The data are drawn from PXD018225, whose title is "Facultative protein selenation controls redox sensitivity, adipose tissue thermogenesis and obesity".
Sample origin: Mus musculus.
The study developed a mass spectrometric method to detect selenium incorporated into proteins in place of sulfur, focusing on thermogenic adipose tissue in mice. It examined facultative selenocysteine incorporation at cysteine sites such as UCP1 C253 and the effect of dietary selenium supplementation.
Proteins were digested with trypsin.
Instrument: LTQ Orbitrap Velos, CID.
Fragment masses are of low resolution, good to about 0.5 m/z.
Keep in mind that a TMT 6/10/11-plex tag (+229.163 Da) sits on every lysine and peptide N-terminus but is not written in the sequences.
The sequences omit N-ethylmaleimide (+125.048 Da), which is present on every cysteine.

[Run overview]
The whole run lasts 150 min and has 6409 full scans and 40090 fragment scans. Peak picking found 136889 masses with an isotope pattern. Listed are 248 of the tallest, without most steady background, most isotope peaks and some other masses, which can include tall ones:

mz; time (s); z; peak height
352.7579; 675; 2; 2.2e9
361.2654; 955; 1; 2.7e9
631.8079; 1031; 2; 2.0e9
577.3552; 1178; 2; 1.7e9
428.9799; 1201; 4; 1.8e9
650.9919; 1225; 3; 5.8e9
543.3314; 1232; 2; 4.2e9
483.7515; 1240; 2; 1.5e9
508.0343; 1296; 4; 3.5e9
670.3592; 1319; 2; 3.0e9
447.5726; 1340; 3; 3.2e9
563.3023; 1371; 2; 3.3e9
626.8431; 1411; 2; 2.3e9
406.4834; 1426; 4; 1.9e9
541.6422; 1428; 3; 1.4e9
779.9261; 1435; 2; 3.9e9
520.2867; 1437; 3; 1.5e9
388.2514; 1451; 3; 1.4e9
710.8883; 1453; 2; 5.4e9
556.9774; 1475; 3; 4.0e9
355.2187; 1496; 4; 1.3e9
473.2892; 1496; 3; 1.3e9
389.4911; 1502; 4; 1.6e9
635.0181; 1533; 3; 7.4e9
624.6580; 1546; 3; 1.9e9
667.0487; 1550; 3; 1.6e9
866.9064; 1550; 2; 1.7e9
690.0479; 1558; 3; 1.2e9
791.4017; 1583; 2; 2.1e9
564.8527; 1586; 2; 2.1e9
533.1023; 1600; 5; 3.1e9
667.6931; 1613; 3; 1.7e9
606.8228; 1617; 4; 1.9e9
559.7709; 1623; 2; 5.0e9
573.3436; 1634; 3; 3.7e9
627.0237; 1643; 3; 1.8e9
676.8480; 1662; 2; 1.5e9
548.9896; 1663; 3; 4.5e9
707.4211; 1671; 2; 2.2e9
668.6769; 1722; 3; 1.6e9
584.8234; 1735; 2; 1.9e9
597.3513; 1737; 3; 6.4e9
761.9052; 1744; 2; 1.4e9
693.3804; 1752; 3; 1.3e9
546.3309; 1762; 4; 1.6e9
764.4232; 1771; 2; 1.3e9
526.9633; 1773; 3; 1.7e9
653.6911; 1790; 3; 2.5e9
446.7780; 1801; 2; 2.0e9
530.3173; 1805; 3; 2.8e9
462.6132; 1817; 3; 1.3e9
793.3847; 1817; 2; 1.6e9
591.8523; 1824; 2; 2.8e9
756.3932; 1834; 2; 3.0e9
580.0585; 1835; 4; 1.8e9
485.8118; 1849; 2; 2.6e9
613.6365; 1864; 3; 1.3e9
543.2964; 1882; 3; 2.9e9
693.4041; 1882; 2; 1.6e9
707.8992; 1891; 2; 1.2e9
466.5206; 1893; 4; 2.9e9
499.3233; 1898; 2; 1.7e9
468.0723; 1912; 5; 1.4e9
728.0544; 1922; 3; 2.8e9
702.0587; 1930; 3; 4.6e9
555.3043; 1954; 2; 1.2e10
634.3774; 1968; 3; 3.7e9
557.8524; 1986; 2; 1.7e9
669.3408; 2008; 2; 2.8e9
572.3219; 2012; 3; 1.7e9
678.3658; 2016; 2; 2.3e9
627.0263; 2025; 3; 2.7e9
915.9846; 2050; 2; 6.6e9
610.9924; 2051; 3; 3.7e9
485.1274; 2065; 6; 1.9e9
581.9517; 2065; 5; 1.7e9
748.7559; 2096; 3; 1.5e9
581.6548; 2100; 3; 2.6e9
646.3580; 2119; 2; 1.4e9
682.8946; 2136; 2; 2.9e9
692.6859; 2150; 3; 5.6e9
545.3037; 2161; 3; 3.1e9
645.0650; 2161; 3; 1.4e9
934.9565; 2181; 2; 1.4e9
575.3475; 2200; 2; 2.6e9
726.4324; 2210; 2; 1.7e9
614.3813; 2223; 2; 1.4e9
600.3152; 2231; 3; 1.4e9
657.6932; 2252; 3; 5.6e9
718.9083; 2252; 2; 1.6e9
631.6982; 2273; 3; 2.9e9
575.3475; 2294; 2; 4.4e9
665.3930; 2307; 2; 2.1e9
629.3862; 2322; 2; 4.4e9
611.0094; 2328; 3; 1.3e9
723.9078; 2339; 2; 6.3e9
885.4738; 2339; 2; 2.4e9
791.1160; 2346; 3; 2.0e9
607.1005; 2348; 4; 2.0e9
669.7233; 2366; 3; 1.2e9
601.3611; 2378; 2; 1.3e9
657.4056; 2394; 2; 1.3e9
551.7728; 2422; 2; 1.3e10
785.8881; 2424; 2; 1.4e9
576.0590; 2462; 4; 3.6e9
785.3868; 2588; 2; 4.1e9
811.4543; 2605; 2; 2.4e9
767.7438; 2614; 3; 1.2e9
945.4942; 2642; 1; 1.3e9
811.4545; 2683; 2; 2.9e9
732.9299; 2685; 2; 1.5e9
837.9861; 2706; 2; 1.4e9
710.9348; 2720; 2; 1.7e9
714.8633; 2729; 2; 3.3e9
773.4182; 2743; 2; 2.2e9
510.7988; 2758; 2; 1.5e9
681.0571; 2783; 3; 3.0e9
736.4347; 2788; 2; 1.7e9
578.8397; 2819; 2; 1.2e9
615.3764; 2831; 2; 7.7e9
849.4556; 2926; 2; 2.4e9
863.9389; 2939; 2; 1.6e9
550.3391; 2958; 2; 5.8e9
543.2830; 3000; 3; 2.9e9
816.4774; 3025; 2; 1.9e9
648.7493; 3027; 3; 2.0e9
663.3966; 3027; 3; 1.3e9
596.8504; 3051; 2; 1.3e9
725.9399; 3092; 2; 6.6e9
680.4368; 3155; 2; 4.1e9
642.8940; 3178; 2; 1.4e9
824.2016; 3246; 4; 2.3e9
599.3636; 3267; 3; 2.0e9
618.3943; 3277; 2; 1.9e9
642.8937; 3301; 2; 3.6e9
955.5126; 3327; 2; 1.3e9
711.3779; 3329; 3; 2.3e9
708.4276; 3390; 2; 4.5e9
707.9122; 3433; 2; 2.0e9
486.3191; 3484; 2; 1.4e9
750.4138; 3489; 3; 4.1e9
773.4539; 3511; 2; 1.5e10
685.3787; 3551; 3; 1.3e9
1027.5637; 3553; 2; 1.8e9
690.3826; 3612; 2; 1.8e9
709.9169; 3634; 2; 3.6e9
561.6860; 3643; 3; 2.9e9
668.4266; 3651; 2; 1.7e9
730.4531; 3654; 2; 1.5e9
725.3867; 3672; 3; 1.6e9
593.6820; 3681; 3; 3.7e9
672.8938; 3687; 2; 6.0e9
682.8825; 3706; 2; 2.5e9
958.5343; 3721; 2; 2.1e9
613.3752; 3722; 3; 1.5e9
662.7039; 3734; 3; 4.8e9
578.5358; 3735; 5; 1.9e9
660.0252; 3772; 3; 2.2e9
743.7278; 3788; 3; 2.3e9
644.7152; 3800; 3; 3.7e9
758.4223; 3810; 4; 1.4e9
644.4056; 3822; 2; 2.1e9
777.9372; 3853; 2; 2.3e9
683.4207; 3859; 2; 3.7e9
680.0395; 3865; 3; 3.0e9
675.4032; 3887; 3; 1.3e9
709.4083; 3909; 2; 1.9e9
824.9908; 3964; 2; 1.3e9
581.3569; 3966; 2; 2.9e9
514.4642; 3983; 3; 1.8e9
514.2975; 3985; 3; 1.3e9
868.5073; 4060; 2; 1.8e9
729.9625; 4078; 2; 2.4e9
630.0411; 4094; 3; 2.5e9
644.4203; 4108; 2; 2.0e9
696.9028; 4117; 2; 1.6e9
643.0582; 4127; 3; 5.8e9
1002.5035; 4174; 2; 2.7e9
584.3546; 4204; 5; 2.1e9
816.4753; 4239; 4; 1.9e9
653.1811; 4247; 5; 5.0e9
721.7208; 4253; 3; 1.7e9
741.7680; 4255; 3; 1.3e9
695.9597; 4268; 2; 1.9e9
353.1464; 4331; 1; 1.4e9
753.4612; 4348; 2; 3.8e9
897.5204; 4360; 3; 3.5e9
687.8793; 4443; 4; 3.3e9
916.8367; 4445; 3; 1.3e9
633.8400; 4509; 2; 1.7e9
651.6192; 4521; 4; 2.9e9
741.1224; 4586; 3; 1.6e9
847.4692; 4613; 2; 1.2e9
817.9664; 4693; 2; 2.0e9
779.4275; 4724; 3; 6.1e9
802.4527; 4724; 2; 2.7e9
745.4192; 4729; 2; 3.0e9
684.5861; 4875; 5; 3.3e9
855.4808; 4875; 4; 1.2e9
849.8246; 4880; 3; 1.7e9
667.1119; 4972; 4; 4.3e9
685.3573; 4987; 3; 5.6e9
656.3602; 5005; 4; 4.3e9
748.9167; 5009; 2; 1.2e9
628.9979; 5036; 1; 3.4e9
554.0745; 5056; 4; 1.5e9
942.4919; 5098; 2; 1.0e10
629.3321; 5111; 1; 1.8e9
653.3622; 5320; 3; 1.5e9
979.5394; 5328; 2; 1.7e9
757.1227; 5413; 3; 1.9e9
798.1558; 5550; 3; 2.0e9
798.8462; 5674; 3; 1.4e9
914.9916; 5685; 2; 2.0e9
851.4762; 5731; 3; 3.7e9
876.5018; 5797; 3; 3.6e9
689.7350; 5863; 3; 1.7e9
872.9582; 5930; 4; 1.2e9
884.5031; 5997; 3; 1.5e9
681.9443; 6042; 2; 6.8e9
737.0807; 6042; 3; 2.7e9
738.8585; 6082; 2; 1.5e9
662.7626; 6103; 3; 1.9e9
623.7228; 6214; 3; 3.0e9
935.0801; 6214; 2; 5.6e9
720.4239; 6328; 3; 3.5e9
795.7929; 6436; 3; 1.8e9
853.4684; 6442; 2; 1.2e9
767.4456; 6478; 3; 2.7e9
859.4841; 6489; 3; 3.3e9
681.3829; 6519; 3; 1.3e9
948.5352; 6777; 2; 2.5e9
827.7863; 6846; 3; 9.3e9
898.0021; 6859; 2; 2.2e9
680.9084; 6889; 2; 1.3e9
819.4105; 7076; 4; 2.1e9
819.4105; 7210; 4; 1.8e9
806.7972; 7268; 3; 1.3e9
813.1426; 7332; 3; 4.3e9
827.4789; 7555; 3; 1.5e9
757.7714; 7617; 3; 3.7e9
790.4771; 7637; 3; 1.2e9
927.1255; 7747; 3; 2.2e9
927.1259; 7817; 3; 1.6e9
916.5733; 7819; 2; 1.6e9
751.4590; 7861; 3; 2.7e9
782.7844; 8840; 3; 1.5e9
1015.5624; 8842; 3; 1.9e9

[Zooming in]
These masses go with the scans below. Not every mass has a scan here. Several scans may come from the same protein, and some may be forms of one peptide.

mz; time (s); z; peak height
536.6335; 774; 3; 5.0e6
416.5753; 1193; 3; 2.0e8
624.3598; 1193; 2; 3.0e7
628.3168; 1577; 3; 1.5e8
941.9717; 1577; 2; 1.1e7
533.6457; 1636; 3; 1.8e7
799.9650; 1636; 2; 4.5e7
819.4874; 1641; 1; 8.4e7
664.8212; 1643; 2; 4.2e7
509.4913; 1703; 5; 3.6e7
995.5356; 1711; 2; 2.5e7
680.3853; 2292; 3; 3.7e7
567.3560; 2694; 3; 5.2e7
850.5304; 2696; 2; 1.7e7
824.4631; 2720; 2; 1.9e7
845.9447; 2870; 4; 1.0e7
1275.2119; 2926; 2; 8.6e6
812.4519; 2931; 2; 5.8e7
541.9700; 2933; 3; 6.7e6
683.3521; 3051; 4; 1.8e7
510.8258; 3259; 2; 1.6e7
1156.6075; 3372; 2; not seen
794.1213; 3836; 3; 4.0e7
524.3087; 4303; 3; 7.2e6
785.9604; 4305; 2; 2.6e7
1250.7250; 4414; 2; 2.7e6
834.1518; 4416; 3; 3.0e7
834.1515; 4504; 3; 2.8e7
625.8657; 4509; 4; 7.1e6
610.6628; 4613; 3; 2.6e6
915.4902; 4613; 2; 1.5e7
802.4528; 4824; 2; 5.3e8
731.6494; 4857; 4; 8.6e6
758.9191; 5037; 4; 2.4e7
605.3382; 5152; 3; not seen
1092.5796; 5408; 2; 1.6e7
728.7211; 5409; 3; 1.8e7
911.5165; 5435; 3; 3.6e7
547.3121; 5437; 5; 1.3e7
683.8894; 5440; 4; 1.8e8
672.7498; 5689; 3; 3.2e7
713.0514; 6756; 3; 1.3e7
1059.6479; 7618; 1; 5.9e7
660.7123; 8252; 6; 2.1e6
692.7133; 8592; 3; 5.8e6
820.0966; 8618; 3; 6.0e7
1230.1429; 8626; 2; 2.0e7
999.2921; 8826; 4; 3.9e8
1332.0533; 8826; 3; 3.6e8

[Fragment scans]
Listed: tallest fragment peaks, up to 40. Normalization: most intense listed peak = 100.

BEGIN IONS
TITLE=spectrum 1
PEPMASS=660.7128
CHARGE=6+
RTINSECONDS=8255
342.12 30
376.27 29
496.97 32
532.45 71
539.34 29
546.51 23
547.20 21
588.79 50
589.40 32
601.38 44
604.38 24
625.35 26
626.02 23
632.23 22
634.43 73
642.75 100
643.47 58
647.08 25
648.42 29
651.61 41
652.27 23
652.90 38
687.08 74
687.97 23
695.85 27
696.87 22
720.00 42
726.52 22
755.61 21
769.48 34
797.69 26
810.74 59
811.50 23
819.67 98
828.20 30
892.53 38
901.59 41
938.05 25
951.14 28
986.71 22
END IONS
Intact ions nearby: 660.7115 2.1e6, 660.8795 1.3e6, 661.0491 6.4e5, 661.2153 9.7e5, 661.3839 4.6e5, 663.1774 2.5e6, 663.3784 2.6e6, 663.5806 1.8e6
Peptide matches:
1. ILITQEKPSADFVALNDCLQLAYLPSKR, very likely
From: WD repeat-containing protein 11 (Wdr11, Q8K1X1)
Fragment assignments: 687.08 = y15+++, 532.45 = y2, 901.59 = b12++, 652.90 = y9++, 769.48 = y17+++, 496.97 = y6++, 828.20 = b11++, 951.14 = b13++, 938.05 = y13++, 986.71 = b14++

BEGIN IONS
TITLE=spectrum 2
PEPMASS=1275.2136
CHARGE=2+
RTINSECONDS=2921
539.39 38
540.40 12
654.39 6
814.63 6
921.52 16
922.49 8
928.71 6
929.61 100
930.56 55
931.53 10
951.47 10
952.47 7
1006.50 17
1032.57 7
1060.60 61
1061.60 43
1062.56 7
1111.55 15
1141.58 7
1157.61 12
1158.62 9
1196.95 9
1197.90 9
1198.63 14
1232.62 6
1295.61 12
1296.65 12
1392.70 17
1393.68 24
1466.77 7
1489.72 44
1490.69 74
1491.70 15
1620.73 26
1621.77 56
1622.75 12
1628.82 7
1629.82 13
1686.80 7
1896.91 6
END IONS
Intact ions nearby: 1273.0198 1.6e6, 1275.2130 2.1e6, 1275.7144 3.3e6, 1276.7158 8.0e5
Peptide matches:
1. VKQDMPPPGGYGPIDYK, near certain
From: NADH dehydrogenase [ubiquinone] 1 alpha subcomplex subunit 13 (Ndufa13, Q9ERS2)
Fragment assignments: 929.61 = b4, 1060.60 = b5, 930.56 = b4 isotope, 1489.72 = y12, 1061.60 = b5 isotope, 539.39 = y2, 1620.73 = y13, 1392.70 = y11, 1006.50 = b15++, 921.52 = y6, 1111.55 = y16++, 1198.63 = y9, 540.40 = y2 isotope, 1295.61 = y10, 1296.65 = y10 isotope, 1157.61 = b6, 1158.62 = b6 isotope, 922.49 = y6 isotope, 1032.57 = a5, 1628.82 = b11, 1141.58 = y8, 654.39 = y3, 814.63 = b3

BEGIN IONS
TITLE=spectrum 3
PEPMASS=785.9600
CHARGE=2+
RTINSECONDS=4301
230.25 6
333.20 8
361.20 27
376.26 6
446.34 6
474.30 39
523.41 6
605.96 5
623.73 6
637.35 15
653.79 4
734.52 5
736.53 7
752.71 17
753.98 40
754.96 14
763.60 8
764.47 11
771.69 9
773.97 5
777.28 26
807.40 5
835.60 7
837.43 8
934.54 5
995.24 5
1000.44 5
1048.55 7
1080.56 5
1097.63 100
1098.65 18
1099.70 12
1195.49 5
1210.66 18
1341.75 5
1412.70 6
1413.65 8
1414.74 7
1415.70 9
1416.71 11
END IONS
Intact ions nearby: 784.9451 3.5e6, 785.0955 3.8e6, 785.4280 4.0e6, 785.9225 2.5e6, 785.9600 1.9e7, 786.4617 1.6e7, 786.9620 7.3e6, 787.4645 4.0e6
Peptide matches:
1. MLPYTVNFK, near certain
From: WD repeat-containing protein 11 (Wdr11, Q8K1X1)
Fragment assignments: 1097.63 = y7, 474.30 = b2, 361.20 = b1, 777.28 = precursor-H2O++, 1098.65 = y7 isotope, 1210.66 = y8, 637.35 = y3, 837.43 = y5, 333.20 = a1, 736.53 = y4, 835.60 = b5, 1048.55 = b7, 376.26 = y1, 523.41 = y2, 446.34 = a2, 807.40 = a5, 934.54 = b6, 1195.49 = b8, 1000.44 = y6, 605.96 = y8++, 1080.56 = y7-NH3, 734.52 = b4

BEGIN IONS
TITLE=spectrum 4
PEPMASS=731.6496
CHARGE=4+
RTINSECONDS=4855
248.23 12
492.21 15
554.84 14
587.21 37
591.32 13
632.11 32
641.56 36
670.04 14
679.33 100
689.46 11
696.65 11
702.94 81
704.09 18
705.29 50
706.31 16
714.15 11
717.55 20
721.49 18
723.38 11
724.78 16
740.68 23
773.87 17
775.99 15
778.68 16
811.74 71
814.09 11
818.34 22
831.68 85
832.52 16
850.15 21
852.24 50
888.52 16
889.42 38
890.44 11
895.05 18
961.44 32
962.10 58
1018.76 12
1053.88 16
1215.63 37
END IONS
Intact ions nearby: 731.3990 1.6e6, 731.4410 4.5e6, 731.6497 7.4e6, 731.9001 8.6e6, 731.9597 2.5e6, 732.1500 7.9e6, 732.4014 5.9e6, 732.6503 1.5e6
Peptide matches:
1. HAVGPRPQTFLLDPYIALNVDDSR, near certain
From: Protein kinase C epsilon type (Prkce, P16054)
Fragment assignments: 679.33 = b16+++, 831.68 = b13++, 702.94 = b17+++, 811.74 = b20+++, 705.29 = y6, 889.42 = y8, 587.21 = b14+++ or b9++, 641.56 = b15+++, 632.11 = y11++, 961.44 = b15++, 740.68 = b18+++, 818.34 = y7, 850.15 = b21+++, 717.55 = b11++, 773.87 = b12++, 706.31 = y6 isotope, 888.52 = b22+++, 778.68 = b19+++, 1053.88 = b17++, 492.21 = y4, 554.84 = b13+++, 591.32 = y5, 890.44 = y8 isotope, 689.46 = y12++

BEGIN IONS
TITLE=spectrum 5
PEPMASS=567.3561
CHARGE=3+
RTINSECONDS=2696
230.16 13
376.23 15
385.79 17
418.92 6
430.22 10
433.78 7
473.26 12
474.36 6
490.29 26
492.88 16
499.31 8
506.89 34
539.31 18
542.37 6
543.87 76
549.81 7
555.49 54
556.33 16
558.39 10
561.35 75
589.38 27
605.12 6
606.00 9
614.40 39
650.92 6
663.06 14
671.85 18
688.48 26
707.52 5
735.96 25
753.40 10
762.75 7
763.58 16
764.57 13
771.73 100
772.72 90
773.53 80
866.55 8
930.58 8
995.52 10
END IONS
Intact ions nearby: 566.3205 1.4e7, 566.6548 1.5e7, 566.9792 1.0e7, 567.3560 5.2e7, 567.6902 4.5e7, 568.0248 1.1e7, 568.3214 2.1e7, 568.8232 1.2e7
Peptide matches:
1. GLVDRLEVVNK, near certain
From: Mitochondrial inner membrane m-AAA protease component AFG3L1 (Afg3l1, Q920A7)
Fragment assignments: 543.87 = y7++, 561.35 = precursor-H2O+++, 614.40 = b4, 506.89 = b7++, 589.38 = y3, 490.29 = y2, 688.48 = y4, 385.79 = b5++, 376.23 = y1, 663.06 = b10++, 473.26 = y2-NH3, 995.52 = b7-NH3, 753.40 = b5-NH3, 606.00 = b9++, 499.31 = b3, 866.55 = b6-NH3, 930.58 = y6, 650.92 = y9++, 707.52 = y10++

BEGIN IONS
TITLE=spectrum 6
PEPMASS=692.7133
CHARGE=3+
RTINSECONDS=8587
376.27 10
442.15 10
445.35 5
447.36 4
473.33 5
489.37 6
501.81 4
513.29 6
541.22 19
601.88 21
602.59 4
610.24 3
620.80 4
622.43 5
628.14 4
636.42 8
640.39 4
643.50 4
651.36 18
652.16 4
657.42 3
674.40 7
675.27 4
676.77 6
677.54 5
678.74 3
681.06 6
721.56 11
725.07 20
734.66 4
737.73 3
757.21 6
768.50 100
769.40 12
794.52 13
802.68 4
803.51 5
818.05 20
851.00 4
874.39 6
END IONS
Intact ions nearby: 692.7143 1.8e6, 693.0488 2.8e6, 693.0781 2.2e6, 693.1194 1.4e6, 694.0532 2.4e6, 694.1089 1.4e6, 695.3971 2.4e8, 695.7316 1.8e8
Peptide matches:
1. EENNNKSAEEPK, likely
From: Heterochromatin protein 1-binding protein 3 (Hp1bp3, Q3TEA8), if the peptide is right
Fragment assignments: 601.88 = b3 or y3, 794.52 = y10++, 376.27 = y1

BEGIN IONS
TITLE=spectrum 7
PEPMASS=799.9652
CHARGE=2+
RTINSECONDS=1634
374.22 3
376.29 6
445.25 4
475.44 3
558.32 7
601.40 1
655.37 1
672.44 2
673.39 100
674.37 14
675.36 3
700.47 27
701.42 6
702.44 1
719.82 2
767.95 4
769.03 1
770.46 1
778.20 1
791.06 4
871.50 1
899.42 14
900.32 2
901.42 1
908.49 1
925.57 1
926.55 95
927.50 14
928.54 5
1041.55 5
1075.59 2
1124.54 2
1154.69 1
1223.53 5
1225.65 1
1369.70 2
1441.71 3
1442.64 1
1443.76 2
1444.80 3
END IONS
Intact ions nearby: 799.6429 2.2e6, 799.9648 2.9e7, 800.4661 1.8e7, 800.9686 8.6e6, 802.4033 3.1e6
Peptide matches:
1. GSALDPEPQVK, near certain
From: Heterochromatin protein 1-binding protein 3 (Hp1bp3, Q3TEA8)
Fragment assignments: 673.39 = b5, 926.55 = y6, 700.47 = y4, 927.50 = y6 isotope, 899.42 = b7, 674.37 = b5 isotope, 558.32 = b4, 701.42 = y4 isotope, 376.29 = y1, 1041.55 = y7, 1223.53 = b10, 445.25 = b3, 791.06 = precursor-H2O++, 475.44 = y2, 374.22 = b2, 900.32 = b7 isotope, 1124.54 = b9, 770.46 = b6, 908.49 = y6-H2O, 655.37 = b5-H2O

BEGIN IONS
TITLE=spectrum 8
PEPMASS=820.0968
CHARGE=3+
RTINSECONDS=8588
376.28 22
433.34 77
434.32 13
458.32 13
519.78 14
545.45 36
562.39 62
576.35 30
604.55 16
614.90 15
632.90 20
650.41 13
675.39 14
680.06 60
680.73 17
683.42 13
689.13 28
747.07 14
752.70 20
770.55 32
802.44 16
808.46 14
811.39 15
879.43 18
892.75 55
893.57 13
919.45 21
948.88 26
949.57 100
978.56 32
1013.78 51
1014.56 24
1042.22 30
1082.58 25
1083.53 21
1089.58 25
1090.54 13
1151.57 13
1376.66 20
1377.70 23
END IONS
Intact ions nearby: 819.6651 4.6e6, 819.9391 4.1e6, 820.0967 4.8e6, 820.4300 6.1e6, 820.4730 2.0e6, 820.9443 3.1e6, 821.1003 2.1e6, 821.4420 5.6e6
Peptide matches:
1. DLPEEYLSSIYDEIEGK, near certain
From: Brefeldin A-inhibited guanine nucleotide-exchange protein 2 (Arfgef2, A2A5R2)
Fragment assignments: 433.34 = y2, 562.39 = y3, 680.06 = b10-H2O++, 892.75 = b13++, 1013.78 = b15++, 545.45 = b7++, 770.55 = b11++, 1042.22 = b16++, 689.13 = b10++, 948.88 = b14++, 1089.58 = b7, 1082.58 = y7, 376.28 = y1, 1083.53 = y7 isotope, 919.45 = y6, 1376.66 = b10, 879.43 = y13-NH3++ or y13-H2O++, 675.39 = y4, 458.32 = b2, 1090.54 = b7 isotope, 434.32 = y2 isotope

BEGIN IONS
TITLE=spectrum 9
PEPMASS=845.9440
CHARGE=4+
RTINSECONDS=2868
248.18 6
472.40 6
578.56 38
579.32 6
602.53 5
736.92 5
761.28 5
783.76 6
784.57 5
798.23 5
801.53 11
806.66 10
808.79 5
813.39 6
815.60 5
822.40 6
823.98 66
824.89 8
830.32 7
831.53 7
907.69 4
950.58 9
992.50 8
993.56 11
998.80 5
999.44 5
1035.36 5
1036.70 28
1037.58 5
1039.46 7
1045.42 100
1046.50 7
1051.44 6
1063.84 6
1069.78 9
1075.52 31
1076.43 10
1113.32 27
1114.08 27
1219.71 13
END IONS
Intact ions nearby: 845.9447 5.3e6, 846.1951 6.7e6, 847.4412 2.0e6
Peptide matches: none found

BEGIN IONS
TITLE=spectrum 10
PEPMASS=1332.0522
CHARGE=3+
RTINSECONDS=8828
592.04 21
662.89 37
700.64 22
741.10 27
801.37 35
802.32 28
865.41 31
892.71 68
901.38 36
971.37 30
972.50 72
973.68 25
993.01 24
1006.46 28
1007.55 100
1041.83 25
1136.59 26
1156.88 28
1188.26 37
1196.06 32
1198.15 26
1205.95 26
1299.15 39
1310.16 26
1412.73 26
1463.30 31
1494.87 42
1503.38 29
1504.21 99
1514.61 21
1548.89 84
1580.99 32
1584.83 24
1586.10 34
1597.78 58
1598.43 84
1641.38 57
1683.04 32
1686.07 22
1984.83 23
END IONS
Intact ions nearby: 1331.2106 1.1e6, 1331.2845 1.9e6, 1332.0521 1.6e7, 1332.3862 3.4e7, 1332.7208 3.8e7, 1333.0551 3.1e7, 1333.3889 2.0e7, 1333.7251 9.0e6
Peptide matches:
1. LKPPFPADVGVFGCPTTVANVETVAVSPTICR, very likely
From: NADH dehydrogenase [ubiquinone] flavoprotein 1, mitochondrial (Ndufv1, Q91YT0)
Fragment assignments: 892.71 = b13++ or y16++, 1597.78 = b26++, 1641.38 = b27++, 662.89 = b8++, 801.37 = y6, 971.37 = y8, 1503.38 = b24-H2O++, 1006.46 = b14++, 741.10 = b10++, 1205.95 = b18++, 1412.73 = b22++, 1041.83 = b5, 1584.83 = y14, 700.64 = b2 or y12++

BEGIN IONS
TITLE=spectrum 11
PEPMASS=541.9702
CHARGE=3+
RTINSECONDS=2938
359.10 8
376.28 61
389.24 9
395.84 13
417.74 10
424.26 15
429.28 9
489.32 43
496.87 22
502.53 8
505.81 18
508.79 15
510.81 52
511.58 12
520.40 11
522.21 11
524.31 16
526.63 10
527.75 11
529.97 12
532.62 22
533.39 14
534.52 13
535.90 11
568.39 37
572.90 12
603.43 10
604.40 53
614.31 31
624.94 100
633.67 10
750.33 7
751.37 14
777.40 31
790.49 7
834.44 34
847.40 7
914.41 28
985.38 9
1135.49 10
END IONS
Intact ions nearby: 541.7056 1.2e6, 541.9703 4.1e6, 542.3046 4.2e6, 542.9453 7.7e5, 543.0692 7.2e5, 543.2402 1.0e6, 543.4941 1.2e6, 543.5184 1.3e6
Peptide matches:
1. GNGGVYGWDLK, near certain
From: Dolichol-phosphate mannosyltransferase subunit 1 (Dpm1, O70152)
Fragment assignments: 624.94 = b10++, 376.28 = y1, 604.40 = y3, 510.81 = b8++, 489.32 = y2, 568.39 = b9++, 834.44 = b7, 777.40 = b6, 614.31 = b5, 496.87 = y6-H2O++, 505.81 = y6++, 424.26 = y5++, 395.84 = y4++, 417.74 = b7++, 1135.49 = b9, 603.43 = y9-H2O++, 389.24 = b6++, 359.10 = y1-NH3, 847.40 = y5, 790.49 = y4

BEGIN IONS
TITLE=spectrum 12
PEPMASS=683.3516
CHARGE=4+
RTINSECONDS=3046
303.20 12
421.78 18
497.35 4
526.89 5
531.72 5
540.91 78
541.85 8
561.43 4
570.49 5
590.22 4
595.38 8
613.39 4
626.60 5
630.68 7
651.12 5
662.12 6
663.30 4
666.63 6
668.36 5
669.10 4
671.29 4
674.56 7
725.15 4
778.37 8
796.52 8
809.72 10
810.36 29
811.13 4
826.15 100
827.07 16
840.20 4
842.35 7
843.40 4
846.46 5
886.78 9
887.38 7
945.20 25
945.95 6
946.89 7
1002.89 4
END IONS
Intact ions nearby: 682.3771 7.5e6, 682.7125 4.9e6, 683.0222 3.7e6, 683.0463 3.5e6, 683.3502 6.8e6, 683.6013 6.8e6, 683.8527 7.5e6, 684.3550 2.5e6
Peptide matches:
1. SAMAHDPISPVLSDPHLDTVDQR, near certain
From: Glycosaminoglycan xylosylkinase (Fam20b, Q8VCS3)
Fragment assignments: 826.15 = b14++, 540.91 = y9++, 810.36 = b21+++, 945.20 = y17++, 421.78 = b6++, 303.20 = y2, 796.52 = y14++, 842.35 = b6, 668.36 = b11++, 526.89 = b8++, 846.46 = y7, 590.22 = b4, 840.20 = y15++, 725.15 = b12++, 843.40 = b6 isotope

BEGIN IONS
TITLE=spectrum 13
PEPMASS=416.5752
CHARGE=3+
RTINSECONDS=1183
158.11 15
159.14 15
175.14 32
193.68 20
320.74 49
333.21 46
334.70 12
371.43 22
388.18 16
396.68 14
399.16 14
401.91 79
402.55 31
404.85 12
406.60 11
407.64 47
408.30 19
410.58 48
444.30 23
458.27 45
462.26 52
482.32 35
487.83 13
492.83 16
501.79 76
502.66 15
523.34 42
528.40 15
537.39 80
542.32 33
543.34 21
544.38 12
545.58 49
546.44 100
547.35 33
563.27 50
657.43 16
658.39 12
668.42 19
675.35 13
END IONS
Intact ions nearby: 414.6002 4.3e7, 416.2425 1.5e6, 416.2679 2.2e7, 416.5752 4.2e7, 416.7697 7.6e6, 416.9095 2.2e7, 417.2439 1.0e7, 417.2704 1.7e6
Peptide matches:
1. RLWTESAR, near certain
From: Retinol dehydrogenase 13 (Rdh13, Q8CEE7)
Fragment assignments: 537.39 = b7++, 501.79 = b6++, 462.26 = y4, 563.27 = y5, 410.58 = precursor-H2O+++, 333.21 = y3, 458.27 = b5++, 175.14 = y1, 193.68 = b1++, 668.42 = b3-NH3, 657.43 = a3, 492.83 = b6-H2O++, 528.40 = b7-H2O++

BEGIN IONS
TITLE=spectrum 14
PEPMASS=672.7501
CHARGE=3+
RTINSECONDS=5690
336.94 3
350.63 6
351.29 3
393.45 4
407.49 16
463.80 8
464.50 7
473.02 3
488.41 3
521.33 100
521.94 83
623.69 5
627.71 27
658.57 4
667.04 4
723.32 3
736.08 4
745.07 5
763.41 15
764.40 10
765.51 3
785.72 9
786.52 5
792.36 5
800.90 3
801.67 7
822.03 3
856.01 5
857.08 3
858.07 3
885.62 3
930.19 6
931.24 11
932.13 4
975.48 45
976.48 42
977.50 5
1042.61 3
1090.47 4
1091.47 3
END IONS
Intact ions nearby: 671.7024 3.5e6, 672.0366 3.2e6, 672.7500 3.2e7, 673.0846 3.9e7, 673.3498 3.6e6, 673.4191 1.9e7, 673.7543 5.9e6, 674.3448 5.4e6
Peptide matches:
1. KLLLDPDFSLLQR, near certain
From: WD repeat-containing protein 11 (Wdr11, Q8K1X1)
Fragment assignments: 521.33 = b5++, 975.48 = y8, 627.71 = b7++, 407.49 = b3++, 763.41 = y6, 785.72 = a3, 463.80 = b4++, 1090.47 = y9, 1091.47 = y9 isotope, 488.41 = y8++, 800.90 = b10++

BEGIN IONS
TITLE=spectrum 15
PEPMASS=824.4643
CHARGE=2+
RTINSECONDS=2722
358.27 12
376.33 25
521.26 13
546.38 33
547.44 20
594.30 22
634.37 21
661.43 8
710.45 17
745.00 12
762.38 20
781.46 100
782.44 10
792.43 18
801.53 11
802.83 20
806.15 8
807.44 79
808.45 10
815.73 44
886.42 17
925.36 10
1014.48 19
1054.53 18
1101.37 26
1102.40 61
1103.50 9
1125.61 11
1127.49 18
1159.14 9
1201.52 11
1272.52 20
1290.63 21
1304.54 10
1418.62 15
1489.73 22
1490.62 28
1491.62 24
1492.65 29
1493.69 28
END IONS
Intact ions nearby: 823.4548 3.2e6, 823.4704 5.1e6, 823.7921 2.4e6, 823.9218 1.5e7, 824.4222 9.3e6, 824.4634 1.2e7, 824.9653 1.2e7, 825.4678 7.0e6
Peptide matches:
1. QYIQYEAFK, near certain
From: Solute carrier family 53 member 1 (Xpr1, Q9Z0U0)
Fragment assignments: 815.73 = precursor-H2O++, 376.33 = y1, 594.30 = y3, 634.37 = b3, 1290.63 = y8, 1272.52 = b8, 762.38 = b4, 1014.48 = y6, 1054.53 = b6, 1127.49 = y7, 886.42 = y5, 521.26 = b2, 358.27 = b1 or y1-H2O, 1125.61 = b7, 925.36 = b5

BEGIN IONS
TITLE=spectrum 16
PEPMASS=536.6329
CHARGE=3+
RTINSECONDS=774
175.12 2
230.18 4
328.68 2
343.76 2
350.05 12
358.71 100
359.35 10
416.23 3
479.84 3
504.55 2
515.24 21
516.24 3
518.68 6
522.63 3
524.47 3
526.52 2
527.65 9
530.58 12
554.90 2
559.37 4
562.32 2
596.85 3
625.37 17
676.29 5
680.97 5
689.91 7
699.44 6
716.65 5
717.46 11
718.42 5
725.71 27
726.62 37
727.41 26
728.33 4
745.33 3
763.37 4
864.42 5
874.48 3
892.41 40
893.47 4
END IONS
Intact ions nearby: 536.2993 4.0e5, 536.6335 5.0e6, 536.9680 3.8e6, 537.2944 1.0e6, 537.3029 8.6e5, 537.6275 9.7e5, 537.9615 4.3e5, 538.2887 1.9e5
Peptide matches:
1. EGPYSEPSKR, near certain
From: PALM2-AKAP2 fusion protein (Pakap, O54931)
Fragment assignments: 358.71 = y4++, 892.41 = b6, 515.24 = y2-NH3, 625.37 = y9++, 717.46 = b9++, 359.35 = b1, 699.44 = y4-NH3, 716.65 = y4, 676.29 = b4, 763.37 = b5, 893.47 = b6 isotope, 416.23 = b2, 745.33 = b5-H2O, 516.24 = y2-NH3 isotope, 596.85 = y8++, 874.48 = b6-H2O, 175.12 = y1

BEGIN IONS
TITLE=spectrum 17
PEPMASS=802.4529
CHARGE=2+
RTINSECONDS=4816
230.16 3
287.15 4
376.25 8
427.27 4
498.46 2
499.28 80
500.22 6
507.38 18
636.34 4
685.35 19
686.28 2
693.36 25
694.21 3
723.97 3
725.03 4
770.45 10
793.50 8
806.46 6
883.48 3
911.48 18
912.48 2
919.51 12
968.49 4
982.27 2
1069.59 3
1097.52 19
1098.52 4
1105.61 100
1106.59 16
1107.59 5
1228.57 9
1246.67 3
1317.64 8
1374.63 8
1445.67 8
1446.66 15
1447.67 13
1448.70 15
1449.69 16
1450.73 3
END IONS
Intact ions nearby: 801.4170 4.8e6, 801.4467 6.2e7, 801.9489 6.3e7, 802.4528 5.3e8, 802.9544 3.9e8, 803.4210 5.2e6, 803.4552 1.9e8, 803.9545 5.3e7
Peptide matches:
1. GPDWILGEMK, near certain
From: NADH dehydrogenase [ubiquinone] flavoprotein 1, mitochondrial (Ndufv1, Q91YT0)
Fragment assignments: 1105.61 = y7, 499.28 = b3, 693.36 = y4, 1097.52 = b8, 685.35 = b4, 911.48 = b6, 507.38 = y2, 1106.59 = y7 isotope, 919.51 = y6, 770.45 = a5, 1228.57 = b9, 1317.64 = y9, 793.50 = precursor-H2O++, 376.25 = y1, 806.46 = y5, 500.22 = b3 isotope, 287.15 = b1, 636.34 = y3, 1098.52 = b8 isotope, 968.49 = b7, 694.21 = y4 isotope, 1069.59 = a8, 883.48 = a6, 912.48 = b6 isotope, 686.28 = b4 isotope

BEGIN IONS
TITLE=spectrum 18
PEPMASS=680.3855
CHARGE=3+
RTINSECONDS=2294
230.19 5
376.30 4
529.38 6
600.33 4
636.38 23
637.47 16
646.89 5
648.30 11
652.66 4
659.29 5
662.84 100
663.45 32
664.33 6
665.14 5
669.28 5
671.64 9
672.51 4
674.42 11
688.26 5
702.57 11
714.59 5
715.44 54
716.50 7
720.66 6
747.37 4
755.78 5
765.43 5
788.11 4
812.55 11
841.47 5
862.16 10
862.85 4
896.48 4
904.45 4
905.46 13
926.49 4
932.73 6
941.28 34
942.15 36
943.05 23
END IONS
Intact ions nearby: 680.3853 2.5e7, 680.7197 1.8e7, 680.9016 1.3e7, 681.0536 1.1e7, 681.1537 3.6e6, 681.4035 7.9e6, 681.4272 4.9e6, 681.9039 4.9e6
Peptide matches:
1. SVLADFQQREPYK, near certain
From: Cartilage-associated protein (Crtap, Q9CYD3)
Fragment assignments: 662.84 = y8++, 715.44 = b5, 636.38 = y3, 674.42 = precursor-H2O+++, 702.57 = b10++, 812.55 = y11++, 862.16 = y12++, 716.50 = b5 isotope, 720.66 = y9++, 529.38 = b3, 765.43 = y4, 600.33 = b4, 904.45 = y5-NH3, 376.30 = y1

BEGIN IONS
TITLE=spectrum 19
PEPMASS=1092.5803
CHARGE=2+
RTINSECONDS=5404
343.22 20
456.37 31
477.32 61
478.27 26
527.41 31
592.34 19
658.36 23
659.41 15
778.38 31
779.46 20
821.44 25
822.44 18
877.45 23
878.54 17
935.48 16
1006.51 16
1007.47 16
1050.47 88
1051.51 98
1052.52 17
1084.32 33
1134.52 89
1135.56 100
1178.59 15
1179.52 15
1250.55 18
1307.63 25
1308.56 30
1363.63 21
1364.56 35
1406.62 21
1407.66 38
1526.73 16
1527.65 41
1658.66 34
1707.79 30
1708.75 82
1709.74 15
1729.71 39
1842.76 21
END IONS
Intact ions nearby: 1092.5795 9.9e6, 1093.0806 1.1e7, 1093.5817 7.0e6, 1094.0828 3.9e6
Peptide matches:
1. LIAMYNDGAEVWDTK, near certain
From: WD repeat-containing protein 11 (Wdr11, Q8K1X1)
Fragment assignments: 1134.52 = y8, 1050.47 = b7, 477.32 = y2, 527.41 = b3, 456.37 = b2, 778.38 = y4, 1707.79 = b13, 478.27 = y2 isotope, 821.44 = b5, 1307.63 = b10, 658.36 = b4, 877.45 = y5, 1363.63 = y10, 1406.62 = b11, 779.46 = y4 isotope, 343.22 = b1, 592.34 = y3, 1006.51 = y6, 1526.73 = y11, 935.48 = b6, 1178.59 = b9

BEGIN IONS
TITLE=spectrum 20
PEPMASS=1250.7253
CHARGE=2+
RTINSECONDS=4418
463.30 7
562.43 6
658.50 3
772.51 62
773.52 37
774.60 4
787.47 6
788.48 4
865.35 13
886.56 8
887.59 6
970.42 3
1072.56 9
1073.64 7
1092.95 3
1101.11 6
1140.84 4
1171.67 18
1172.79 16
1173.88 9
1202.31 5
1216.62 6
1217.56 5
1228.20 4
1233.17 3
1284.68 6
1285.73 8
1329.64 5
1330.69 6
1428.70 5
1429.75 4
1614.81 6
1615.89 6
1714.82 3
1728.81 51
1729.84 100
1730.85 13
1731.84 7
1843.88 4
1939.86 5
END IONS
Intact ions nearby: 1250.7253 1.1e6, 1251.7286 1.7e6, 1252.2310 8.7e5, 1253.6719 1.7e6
Peptide matches:
1. AKEVGEVLCTDPLVSK, near certain
From: Succinate-semialdehyde dehydrogenase, mitochondrial (Aldh5a1, Q8BWF0)
Fragment assignments: 772.51 = y5, 1728.81 = b11, 773.52 = y5 isotope, 1171.67 = b7, 1172.79 = b7 isotope, 865.35 = b11++, 1072.56 = b6, 886.56 = b4, 463.30 = y2, 1073.64 = b6 isotope, 1101.11 = y15++, 1216.62 = y8, 1614.81 = y12, 1284.68 = b8, 787.47 = b3, 1615.89 = y12 isotope, 562.43 = y3, 1217.56 = y8 isotope, 1329.64 = y9, 1428.70 = y10, 1429.75 = y10 isotope

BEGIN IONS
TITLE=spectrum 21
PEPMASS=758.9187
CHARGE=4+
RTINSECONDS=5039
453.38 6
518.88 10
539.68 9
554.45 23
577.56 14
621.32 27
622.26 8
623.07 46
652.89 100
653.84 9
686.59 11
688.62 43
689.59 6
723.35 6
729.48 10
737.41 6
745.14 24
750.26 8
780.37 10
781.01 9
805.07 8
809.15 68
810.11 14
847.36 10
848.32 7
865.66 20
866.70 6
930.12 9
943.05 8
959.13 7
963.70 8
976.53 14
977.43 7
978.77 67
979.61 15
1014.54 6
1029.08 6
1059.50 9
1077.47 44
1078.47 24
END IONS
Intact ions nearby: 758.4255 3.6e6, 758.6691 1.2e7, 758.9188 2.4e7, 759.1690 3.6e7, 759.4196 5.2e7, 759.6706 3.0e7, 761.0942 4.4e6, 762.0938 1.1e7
Peptide matches:
1. EVYPEETPELGAIMHAMATKK, near certain
From: Glycosaminoglycan xylosylkinase (Fam20b, Q8VCS3)
Fragment assignments: 652.89 = y14+++, 809.15 = y11++, 978.77 = y14++, 623.07 = y7++, 1077.47 = b7, 688.62 = y8++, 621.32 = b3, 1078.47 = b7 isotope, 745.14 = y9++, 554.45 = y6++, 865.66 = y12++, 976.53 = b6, 577.56 = y12+++, 686.59 = y15+++, 780.37 = y10++, 518.88 = y5++, 847.36 = b5, 729.48 = y16+++, 930.12 = y13++, 539.68 = y11+++ or b7++, 1059.50 = b7-H2O, 622.26 = b3 isotope, 805.07 = y18+++, 963.70 = b15++, 977.43 = b6 isotope, 848.32 = b5 isotope, 737.41 = b11++, 1029.08 = y15++, 453.38 = y4++

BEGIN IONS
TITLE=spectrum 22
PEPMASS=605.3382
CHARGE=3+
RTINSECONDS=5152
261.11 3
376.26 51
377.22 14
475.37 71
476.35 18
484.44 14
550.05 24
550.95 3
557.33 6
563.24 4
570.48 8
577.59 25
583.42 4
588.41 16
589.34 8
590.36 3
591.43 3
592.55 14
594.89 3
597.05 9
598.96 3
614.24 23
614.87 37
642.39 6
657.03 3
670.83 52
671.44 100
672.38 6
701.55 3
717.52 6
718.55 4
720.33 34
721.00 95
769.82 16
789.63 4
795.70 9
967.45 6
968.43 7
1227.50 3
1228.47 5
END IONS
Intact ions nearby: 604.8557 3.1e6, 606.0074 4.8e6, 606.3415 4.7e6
Peptide matches: unidentified

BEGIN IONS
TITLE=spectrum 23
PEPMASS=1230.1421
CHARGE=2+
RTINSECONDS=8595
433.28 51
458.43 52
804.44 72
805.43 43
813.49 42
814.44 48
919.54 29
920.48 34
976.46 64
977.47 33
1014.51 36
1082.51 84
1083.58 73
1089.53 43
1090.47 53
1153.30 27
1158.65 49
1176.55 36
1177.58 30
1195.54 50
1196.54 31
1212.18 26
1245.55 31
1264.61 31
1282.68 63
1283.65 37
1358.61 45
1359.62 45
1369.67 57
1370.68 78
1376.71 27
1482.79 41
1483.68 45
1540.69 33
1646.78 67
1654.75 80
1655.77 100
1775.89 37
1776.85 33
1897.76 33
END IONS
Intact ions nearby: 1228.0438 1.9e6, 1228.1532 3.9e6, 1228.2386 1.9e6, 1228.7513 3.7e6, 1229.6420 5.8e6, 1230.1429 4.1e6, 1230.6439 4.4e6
Peptide matches:
1. DLPEEYLSSIYDEIEGK as its M+1 isotope, near certain
From: Brefeldin A-inhibited guanine nucleotide-exchange protein 2 (Arfgef2, A2A5R2)
Fragment assignments: 1655.77 = b12 isotope, 1082.51 = y7, 1654.75 = b12, 804.44 = y5, 976.46 = b6, 1282.68 = y9, 1369.67 = y10, 433.28 = y2, 1195.54 = y8, 1483.68 = y11 isotope, 1089.53 = b7, 805.43 = y5 isotope, 813.49 = b5, 1482.79 = y11, 1283.65 = y9 isotope, 1176.55 = b8, 977.47 = b6 isotope, 1196.54 = y8 isotope, 1245.55 = b9-H2O, 919.54 = y6, 1376.71 = b10

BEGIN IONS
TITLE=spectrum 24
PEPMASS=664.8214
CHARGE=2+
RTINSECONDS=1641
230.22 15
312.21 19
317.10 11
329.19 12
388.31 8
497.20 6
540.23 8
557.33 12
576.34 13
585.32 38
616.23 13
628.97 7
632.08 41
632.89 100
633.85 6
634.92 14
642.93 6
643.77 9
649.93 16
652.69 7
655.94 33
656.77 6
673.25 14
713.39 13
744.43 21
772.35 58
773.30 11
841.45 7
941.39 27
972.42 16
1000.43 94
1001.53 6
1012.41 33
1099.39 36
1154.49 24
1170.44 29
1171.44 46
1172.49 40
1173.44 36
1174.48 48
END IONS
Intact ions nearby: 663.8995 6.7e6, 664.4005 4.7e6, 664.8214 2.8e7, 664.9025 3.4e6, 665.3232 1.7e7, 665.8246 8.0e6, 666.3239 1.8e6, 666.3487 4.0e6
Peptide matches:
1. SACGVCPGR, near certain
From: Large ribosomal subunit protein eL34 (Rpl34, Q9D1R9)
Fragment assignments: 1000.43 = b6, 772.35 = b5, 655.94 = precursor-H2O++, 1012.41 = y8, 941.39 = y7, 1154.49 = b8, 312.21 = y3-NH3, 972.42 = a6, 673.25 = b4, 713.39 = y6, 616.23 = b3, 329.19 = y3, 557.33 = y4, 317.10 = b1, 773.30 = b5 isotope, 540.23 = y4-NH3, 388.31 = b2, 1001.53 = b6 isotope

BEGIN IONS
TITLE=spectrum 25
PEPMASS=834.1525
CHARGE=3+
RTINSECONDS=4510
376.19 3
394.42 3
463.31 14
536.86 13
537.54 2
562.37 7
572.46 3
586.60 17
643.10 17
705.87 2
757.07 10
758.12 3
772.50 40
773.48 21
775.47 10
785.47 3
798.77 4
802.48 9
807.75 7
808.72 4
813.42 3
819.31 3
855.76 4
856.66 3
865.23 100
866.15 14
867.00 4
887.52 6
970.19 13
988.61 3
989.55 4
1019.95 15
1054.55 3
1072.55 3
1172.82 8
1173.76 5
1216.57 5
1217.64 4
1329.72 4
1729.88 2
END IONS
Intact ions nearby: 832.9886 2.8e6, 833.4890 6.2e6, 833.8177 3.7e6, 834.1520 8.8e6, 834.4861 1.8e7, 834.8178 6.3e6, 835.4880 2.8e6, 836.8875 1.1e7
The same neutral mass as scan 20, in a different charge state, but 2 min later. The peaks in common include that scan's b6, b11++, y2, y3, y5, y8 and y9.
Peptide matches:
1. AKEVGEVLCTDPLVSK, near certain
From: Succinate-semialdehyde dehydrogenase, mitochondrial (Aldh5a1, Q8BWF0)
Fragment assignments: 865.23 = b11++, 772.50 = y5, 773.48 = y5 isotope, 643.10 = b8++, 586.60 = b7++, 1019.95 = b14++, 463.31 = y2, 970.19 = b13++, 536.86 = b6++, 757.07 = b9++, 562.37 = y3, 887.52 = y6, 1216.57 = y8, 1329.72 = y9, 1217.64 = y8 isotope, 988.61 = y7, 376.19 = y1, 1072.55 = b6, 394.42 = b3++, 705.87 = y10-H2O++

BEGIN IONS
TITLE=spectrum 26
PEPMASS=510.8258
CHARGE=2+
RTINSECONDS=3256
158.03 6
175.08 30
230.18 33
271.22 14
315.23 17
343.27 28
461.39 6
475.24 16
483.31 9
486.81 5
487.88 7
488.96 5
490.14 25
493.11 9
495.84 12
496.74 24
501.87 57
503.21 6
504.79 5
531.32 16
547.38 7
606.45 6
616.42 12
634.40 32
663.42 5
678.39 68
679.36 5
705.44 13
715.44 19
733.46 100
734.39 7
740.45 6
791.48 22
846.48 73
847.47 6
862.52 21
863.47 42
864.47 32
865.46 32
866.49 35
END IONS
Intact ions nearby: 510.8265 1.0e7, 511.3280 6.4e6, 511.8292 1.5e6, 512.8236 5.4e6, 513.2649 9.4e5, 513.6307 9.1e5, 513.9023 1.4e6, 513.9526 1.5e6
Peptide matches:
1. LFGSVLR, near certain
From: Cartilage-associated protein (Crtap, Q9CYD3)
Fragment assignments: 733.46 = b5, 846.48 = b6, 678.39 = y6, 501.87 = precursor-H2O++, 634.40 = b4, 175.08 = y1, 343.27 = b1, 715.44 = b5-H2O, 315.23 = a1, 531.32 = y5, 271.22 = y2-NH3, 705.44 = a5, 616.42 = b4-H2O, 547.38 = b3, 734.39 = b5 isotope, 158.03 = y1-NH3, 847.47 = b6 isotope, 606.45 = a4, 679.36 = y6 isotope

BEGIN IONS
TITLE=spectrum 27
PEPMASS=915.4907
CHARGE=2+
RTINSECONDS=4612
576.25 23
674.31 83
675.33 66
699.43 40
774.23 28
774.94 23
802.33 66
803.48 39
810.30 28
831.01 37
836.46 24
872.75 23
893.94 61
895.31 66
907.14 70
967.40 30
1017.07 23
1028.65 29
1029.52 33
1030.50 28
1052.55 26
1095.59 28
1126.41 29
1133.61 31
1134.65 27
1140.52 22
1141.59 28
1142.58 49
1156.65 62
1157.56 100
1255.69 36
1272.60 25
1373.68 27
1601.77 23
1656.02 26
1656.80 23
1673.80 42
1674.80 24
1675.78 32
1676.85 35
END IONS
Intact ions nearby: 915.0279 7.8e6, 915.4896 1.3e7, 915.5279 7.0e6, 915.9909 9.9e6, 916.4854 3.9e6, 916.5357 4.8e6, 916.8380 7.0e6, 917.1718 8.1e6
Peptide matches:
1. CTDQLLLLGQTDR, near certain
From: WD repeat-containing protein 11 (Wdr11, Q8K1X1)
Fragment assignments: 674.31 = b3, 802.33 = b4 or y7, 1156.65 = y10, 1028.65 = y9, 1141.59 = b7, 576.25 = y5

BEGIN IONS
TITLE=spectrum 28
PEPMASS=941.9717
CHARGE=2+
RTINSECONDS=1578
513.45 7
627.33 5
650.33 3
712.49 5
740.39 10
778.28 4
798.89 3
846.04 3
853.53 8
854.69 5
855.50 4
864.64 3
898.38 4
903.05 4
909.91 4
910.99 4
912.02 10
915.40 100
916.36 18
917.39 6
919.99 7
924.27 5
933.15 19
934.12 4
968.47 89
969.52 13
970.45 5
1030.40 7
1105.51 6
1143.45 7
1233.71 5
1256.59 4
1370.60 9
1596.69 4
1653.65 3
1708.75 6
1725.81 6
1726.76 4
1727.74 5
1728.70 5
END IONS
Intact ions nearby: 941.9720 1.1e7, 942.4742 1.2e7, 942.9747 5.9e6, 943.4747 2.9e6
Peptide matches:
1. GPENLLDHQMNTER, near certain
From: Melanoma inhibitory activity protein 2 (Mia2, Q91ZV0)
Fragment assignments: 915.40 = y7, 968.47 = b7, 933.15 = precursor-H2O++, 916.36 = y7 isotope, 969.52 = b7 isotope, 740.39 = b5, 1370.60 = y11, 853.53 = b6, 1143.45 = y9, 1030.40 = y8, 513.45 = b3, 1105.51 = b8, 1708.75 = b13, 627.33 = b4, 854.69 = b6 isotope, 1233.71 = b9, 712.49 = a5, 1256.59 = y10, 1596.69 = y13, 898.38 = y7-NH3, 778.28 = y6, 650.33 = y5, 798.89 = y13++

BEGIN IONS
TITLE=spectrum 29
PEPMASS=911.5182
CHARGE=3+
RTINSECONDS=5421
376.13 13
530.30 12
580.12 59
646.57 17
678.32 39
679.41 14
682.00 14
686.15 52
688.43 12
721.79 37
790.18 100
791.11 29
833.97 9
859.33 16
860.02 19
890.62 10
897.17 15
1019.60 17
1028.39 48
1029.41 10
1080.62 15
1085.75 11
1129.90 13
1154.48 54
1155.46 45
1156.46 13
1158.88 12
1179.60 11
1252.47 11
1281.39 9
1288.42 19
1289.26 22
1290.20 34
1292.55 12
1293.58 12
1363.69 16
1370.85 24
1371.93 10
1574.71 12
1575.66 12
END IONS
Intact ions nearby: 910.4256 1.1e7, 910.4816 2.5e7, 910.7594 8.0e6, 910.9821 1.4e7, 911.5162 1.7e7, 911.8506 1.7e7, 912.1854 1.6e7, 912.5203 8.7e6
Peptide matches:
1. DAFDTLFDHAPDKLNVVK, near certain
From: Alpha-parvin (Parva, Q9EPC1)
Fragment assignments: 790.18 = y10++, 580.12 = y6++, 1154.48 = b8, 686.15 = y8++ or y14+++, 1028.39 = y14++, 1155.46 = b8 isotope, 678.32 = b4, 721.79 = y9++, 1370.85 = y8, 646.57 = b9++, 679.41 = b4 isotope, 682.00 = b10++, 1129.90 = b16++, 376.13 = y1, 688.43 = y4, 1158.88 = y6, 1574.71 = b12, 1575.66 = b12 isotope, 1085.75 = y15++, 1179.60 = b17++, 1371.93 = y8 isotope

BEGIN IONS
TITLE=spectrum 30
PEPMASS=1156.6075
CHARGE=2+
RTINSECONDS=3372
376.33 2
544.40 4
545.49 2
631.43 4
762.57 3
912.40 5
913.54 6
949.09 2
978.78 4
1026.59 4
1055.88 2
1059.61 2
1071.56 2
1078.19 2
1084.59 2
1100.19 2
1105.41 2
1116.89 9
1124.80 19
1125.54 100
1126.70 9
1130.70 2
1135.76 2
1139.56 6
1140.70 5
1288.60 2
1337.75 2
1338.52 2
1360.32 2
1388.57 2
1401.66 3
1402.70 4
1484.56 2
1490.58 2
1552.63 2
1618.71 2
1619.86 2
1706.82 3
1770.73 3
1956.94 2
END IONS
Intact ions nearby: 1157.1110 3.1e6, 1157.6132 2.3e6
Peptide matches:
1. GAPGVSVDM[+15.9949]NITYMSPAK, very likely
From: Acyl-coenzyme A thioesterase 13 (Acot13, Q9CQR4)
Fragment assignments: 1139.56 = y8, 912.40 = b8, 1140.70 = y8 isotope, 631.43 = y4, 544.40 = y3, 1026.59 = y7, 762.57 = y5, 376.33 = y1, 545.49 = y3 isotope, 1059.61 = b9

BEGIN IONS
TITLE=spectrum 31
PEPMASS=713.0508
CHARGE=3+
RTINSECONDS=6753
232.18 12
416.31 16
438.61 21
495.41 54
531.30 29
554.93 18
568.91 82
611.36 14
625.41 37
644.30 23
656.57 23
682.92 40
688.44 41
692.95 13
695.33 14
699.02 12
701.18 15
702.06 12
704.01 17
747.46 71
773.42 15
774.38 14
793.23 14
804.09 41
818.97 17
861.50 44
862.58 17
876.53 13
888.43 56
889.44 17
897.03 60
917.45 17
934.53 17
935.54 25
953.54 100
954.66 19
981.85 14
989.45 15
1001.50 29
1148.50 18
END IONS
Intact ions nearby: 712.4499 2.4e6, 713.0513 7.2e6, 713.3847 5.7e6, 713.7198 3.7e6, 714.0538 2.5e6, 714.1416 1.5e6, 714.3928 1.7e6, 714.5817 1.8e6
Peptide matches:
1. HAPCILFIDEIDAIGR, near certain
From: Mitochondrial inner membrane m-AAA protease component AFG3L1 (Afg3l1, Q920A7)
Fragment assignments: 953.54 = b14++, 568.91 = b7++, 747.46 = b10++, 897.03 = b13++, 888.43 = y8, 495.41 = b6++, 861.50 = b12++, 804.09 = b11++, 682.92 = b9++, 625.41 = b8++, 531.30 = y5, 1001.50 = y9, 644.30 = y6, 1148.50 = y10, 889.44 = y8 isotope, 416.31 = y4, 989.45 = b6, 773.42 = y7, 981.85 = b15++, 876.53 = b5, 232.18 = y2

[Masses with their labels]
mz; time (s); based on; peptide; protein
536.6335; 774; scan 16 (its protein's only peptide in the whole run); EGPYSEPSKR; Pakap (rests on one peptide)
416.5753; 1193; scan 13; RLWTESAR; Rdh13
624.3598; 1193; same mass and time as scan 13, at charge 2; RLWTESAR; Rdh13
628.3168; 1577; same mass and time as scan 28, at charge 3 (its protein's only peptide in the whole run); GPENLLDHQMNTER; Mia2 (rests on one peptide)
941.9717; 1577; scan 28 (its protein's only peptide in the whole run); GPENLLDHQMNTER; Mia2 (rests on one peptide)
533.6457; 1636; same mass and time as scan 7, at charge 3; GSALDPEPQVK; Hp1bp3
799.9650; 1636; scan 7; GSALDPEPQVK; Hp1bp3
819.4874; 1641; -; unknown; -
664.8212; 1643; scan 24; SACGVCPGR; Rpl34
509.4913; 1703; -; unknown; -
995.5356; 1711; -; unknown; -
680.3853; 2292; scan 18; SVLADFQQREPYK; Crtap
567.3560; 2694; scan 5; GLVDRLEVVNK; Afg3l1
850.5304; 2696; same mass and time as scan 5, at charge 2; GLVDRLEVVNK; Afg3l1
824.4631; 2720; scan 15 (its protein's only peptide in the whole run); QYIQYEAFK; Xpr1 (rests on one peptide)
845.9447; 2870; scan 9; unknown; -
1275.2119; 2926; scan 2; VKQDMPPPGGYGPIDYK; Ndufa13
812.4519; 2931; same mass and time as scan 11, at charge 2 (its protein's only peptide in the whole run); GNGGVYGWDLK; Dpm1 (rests on one peptide)
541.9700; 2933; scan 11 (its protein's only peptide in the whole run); GNGGVYGWDLK; Dpm1 (rests on one peptide)
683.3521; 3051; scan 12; SAMAHDPISPVLSDPHLDTVDQR; Fam20b
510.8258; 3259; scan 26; LFGSVLR; Crtap
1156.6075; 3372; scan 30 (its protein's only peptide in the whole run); GAPGVSVDM[+15.9949]NITYMSPAK; Acot13 (rests on one peptide)
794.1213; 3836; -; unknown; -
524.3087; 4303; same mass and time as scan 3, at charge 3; MLPYTVNFK; Wdr11
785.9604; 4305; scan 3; MLPYTVNFK; Wdr11
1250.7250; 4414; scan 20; AKEVGEVLCTDPLVSK; Aldh5a1
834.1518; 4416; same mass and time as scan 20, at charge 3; AKEVGEVLCTDPLVSK; Aldh5a1
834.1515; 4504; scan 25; AKEVGEVLCTDPLVSK; Aldh5a1
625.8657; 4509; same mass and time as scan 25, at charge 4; AKEVGEVLCTDPLVSK; Aldh5a1
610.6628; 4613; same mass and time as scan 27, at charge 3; CTDQLLLLGQTDR; Wdr11
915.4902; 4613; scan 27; CTDQLLLLGQTDR; Wdr11
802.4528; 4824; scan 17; GPDWILGEMK; Ndufv1
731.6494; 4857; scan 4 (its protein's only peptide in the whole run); HAVGPRPQTFLLDPYIALNVDDSR; Prkce (rests on one peptide)
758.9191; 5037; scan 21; EVYPEETPELGAIMHAMATKK; Fam20b
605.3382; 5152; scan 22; unknown; -
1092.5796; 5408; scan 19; LIAMYNDGAEVWDTK; Wdr11
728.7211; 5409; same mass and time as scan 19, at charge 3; LIAMYNDGAEVWDTK; Wdr11
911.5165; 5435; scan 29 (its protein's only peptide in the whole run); DAFDTLFDHAPDKLNVVK; Parva (rests on one peptide)
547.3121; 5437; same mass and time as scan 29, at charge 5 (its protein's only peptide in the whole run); DAFDTLFDHAPDKLNVVK; Parva (rests on one peptide)
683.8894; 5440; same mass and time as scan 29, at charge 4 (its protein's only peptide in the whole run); DAFDTLFDHAPDKLNVVK; Parva (rests on one peptide)
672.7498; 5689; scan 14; KLLLDPDFSLLQR; Wdr11
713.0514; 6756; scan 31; HAPCILFIDEIDAIGR; Afg3l1
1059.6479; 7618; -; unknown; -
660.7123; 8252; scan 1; ILITQEKPSADFVALNDCLQLAYLPSKR; Wdr11
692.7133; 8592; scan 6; EENNNKSAEEPK (uncertain); Hp1bp3, if the peptide is right
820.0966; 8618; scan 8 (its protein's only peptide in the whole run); DLPEEYLSSIYDEIEGK; Arfgef2 (rests on one peptide)
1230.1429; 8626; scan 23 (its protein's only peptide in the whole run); DLPEEYLSSIYDEIEGK as its M+1 isotope; Arfgef2 (rests on one peptide)
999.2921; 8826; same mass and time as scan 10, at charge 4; LKPPFPADVGVFGCPTTVANVETVAVSPTICR; Ndufv1
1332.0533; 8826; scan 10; LKPPFPADVGVFGCPTTVANVETVAVSPTICR; Ndufv1

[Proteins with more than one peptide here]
- Scans 1, 3, 14, 19 and 27: 5 peptides of WD repeat-containing protein 11 (Wdr11, Q8K1X1). These scans cover residues 1-9, 230-257, 765-779, 899-911 and 999-1011 of its 1223 residues.
- Scans 5 and 31: 2 peptides of Mitochondrial inner membrane m-AAA protease component AFG3L1 (Afg3l1, Q920A7). These scans cover residues 178-188 and 391-406 of its 789 residues.
- Scans 10 and 17: 2 peptides of NADH dehydrogenase [ubiquinone] flavoprotein 1, mitochondrial (Ndufv1, Q91YT0). These scans cover residues 72-81 and 225-256 of its 464 residues.
- Scans 12 and 21: 2 peptides of Glycosaminoglycan xylosylkinase (Fam20b, Q8VCS3). These scans cover residues 75-95 and 356-378 of its 409 residues.
- Scans 18 and 26: 2 peptides of Cartilage-associated protein (Crtap, Q9CYD3). These scans cover residues 107-113 and 136-148 of its 400 residues.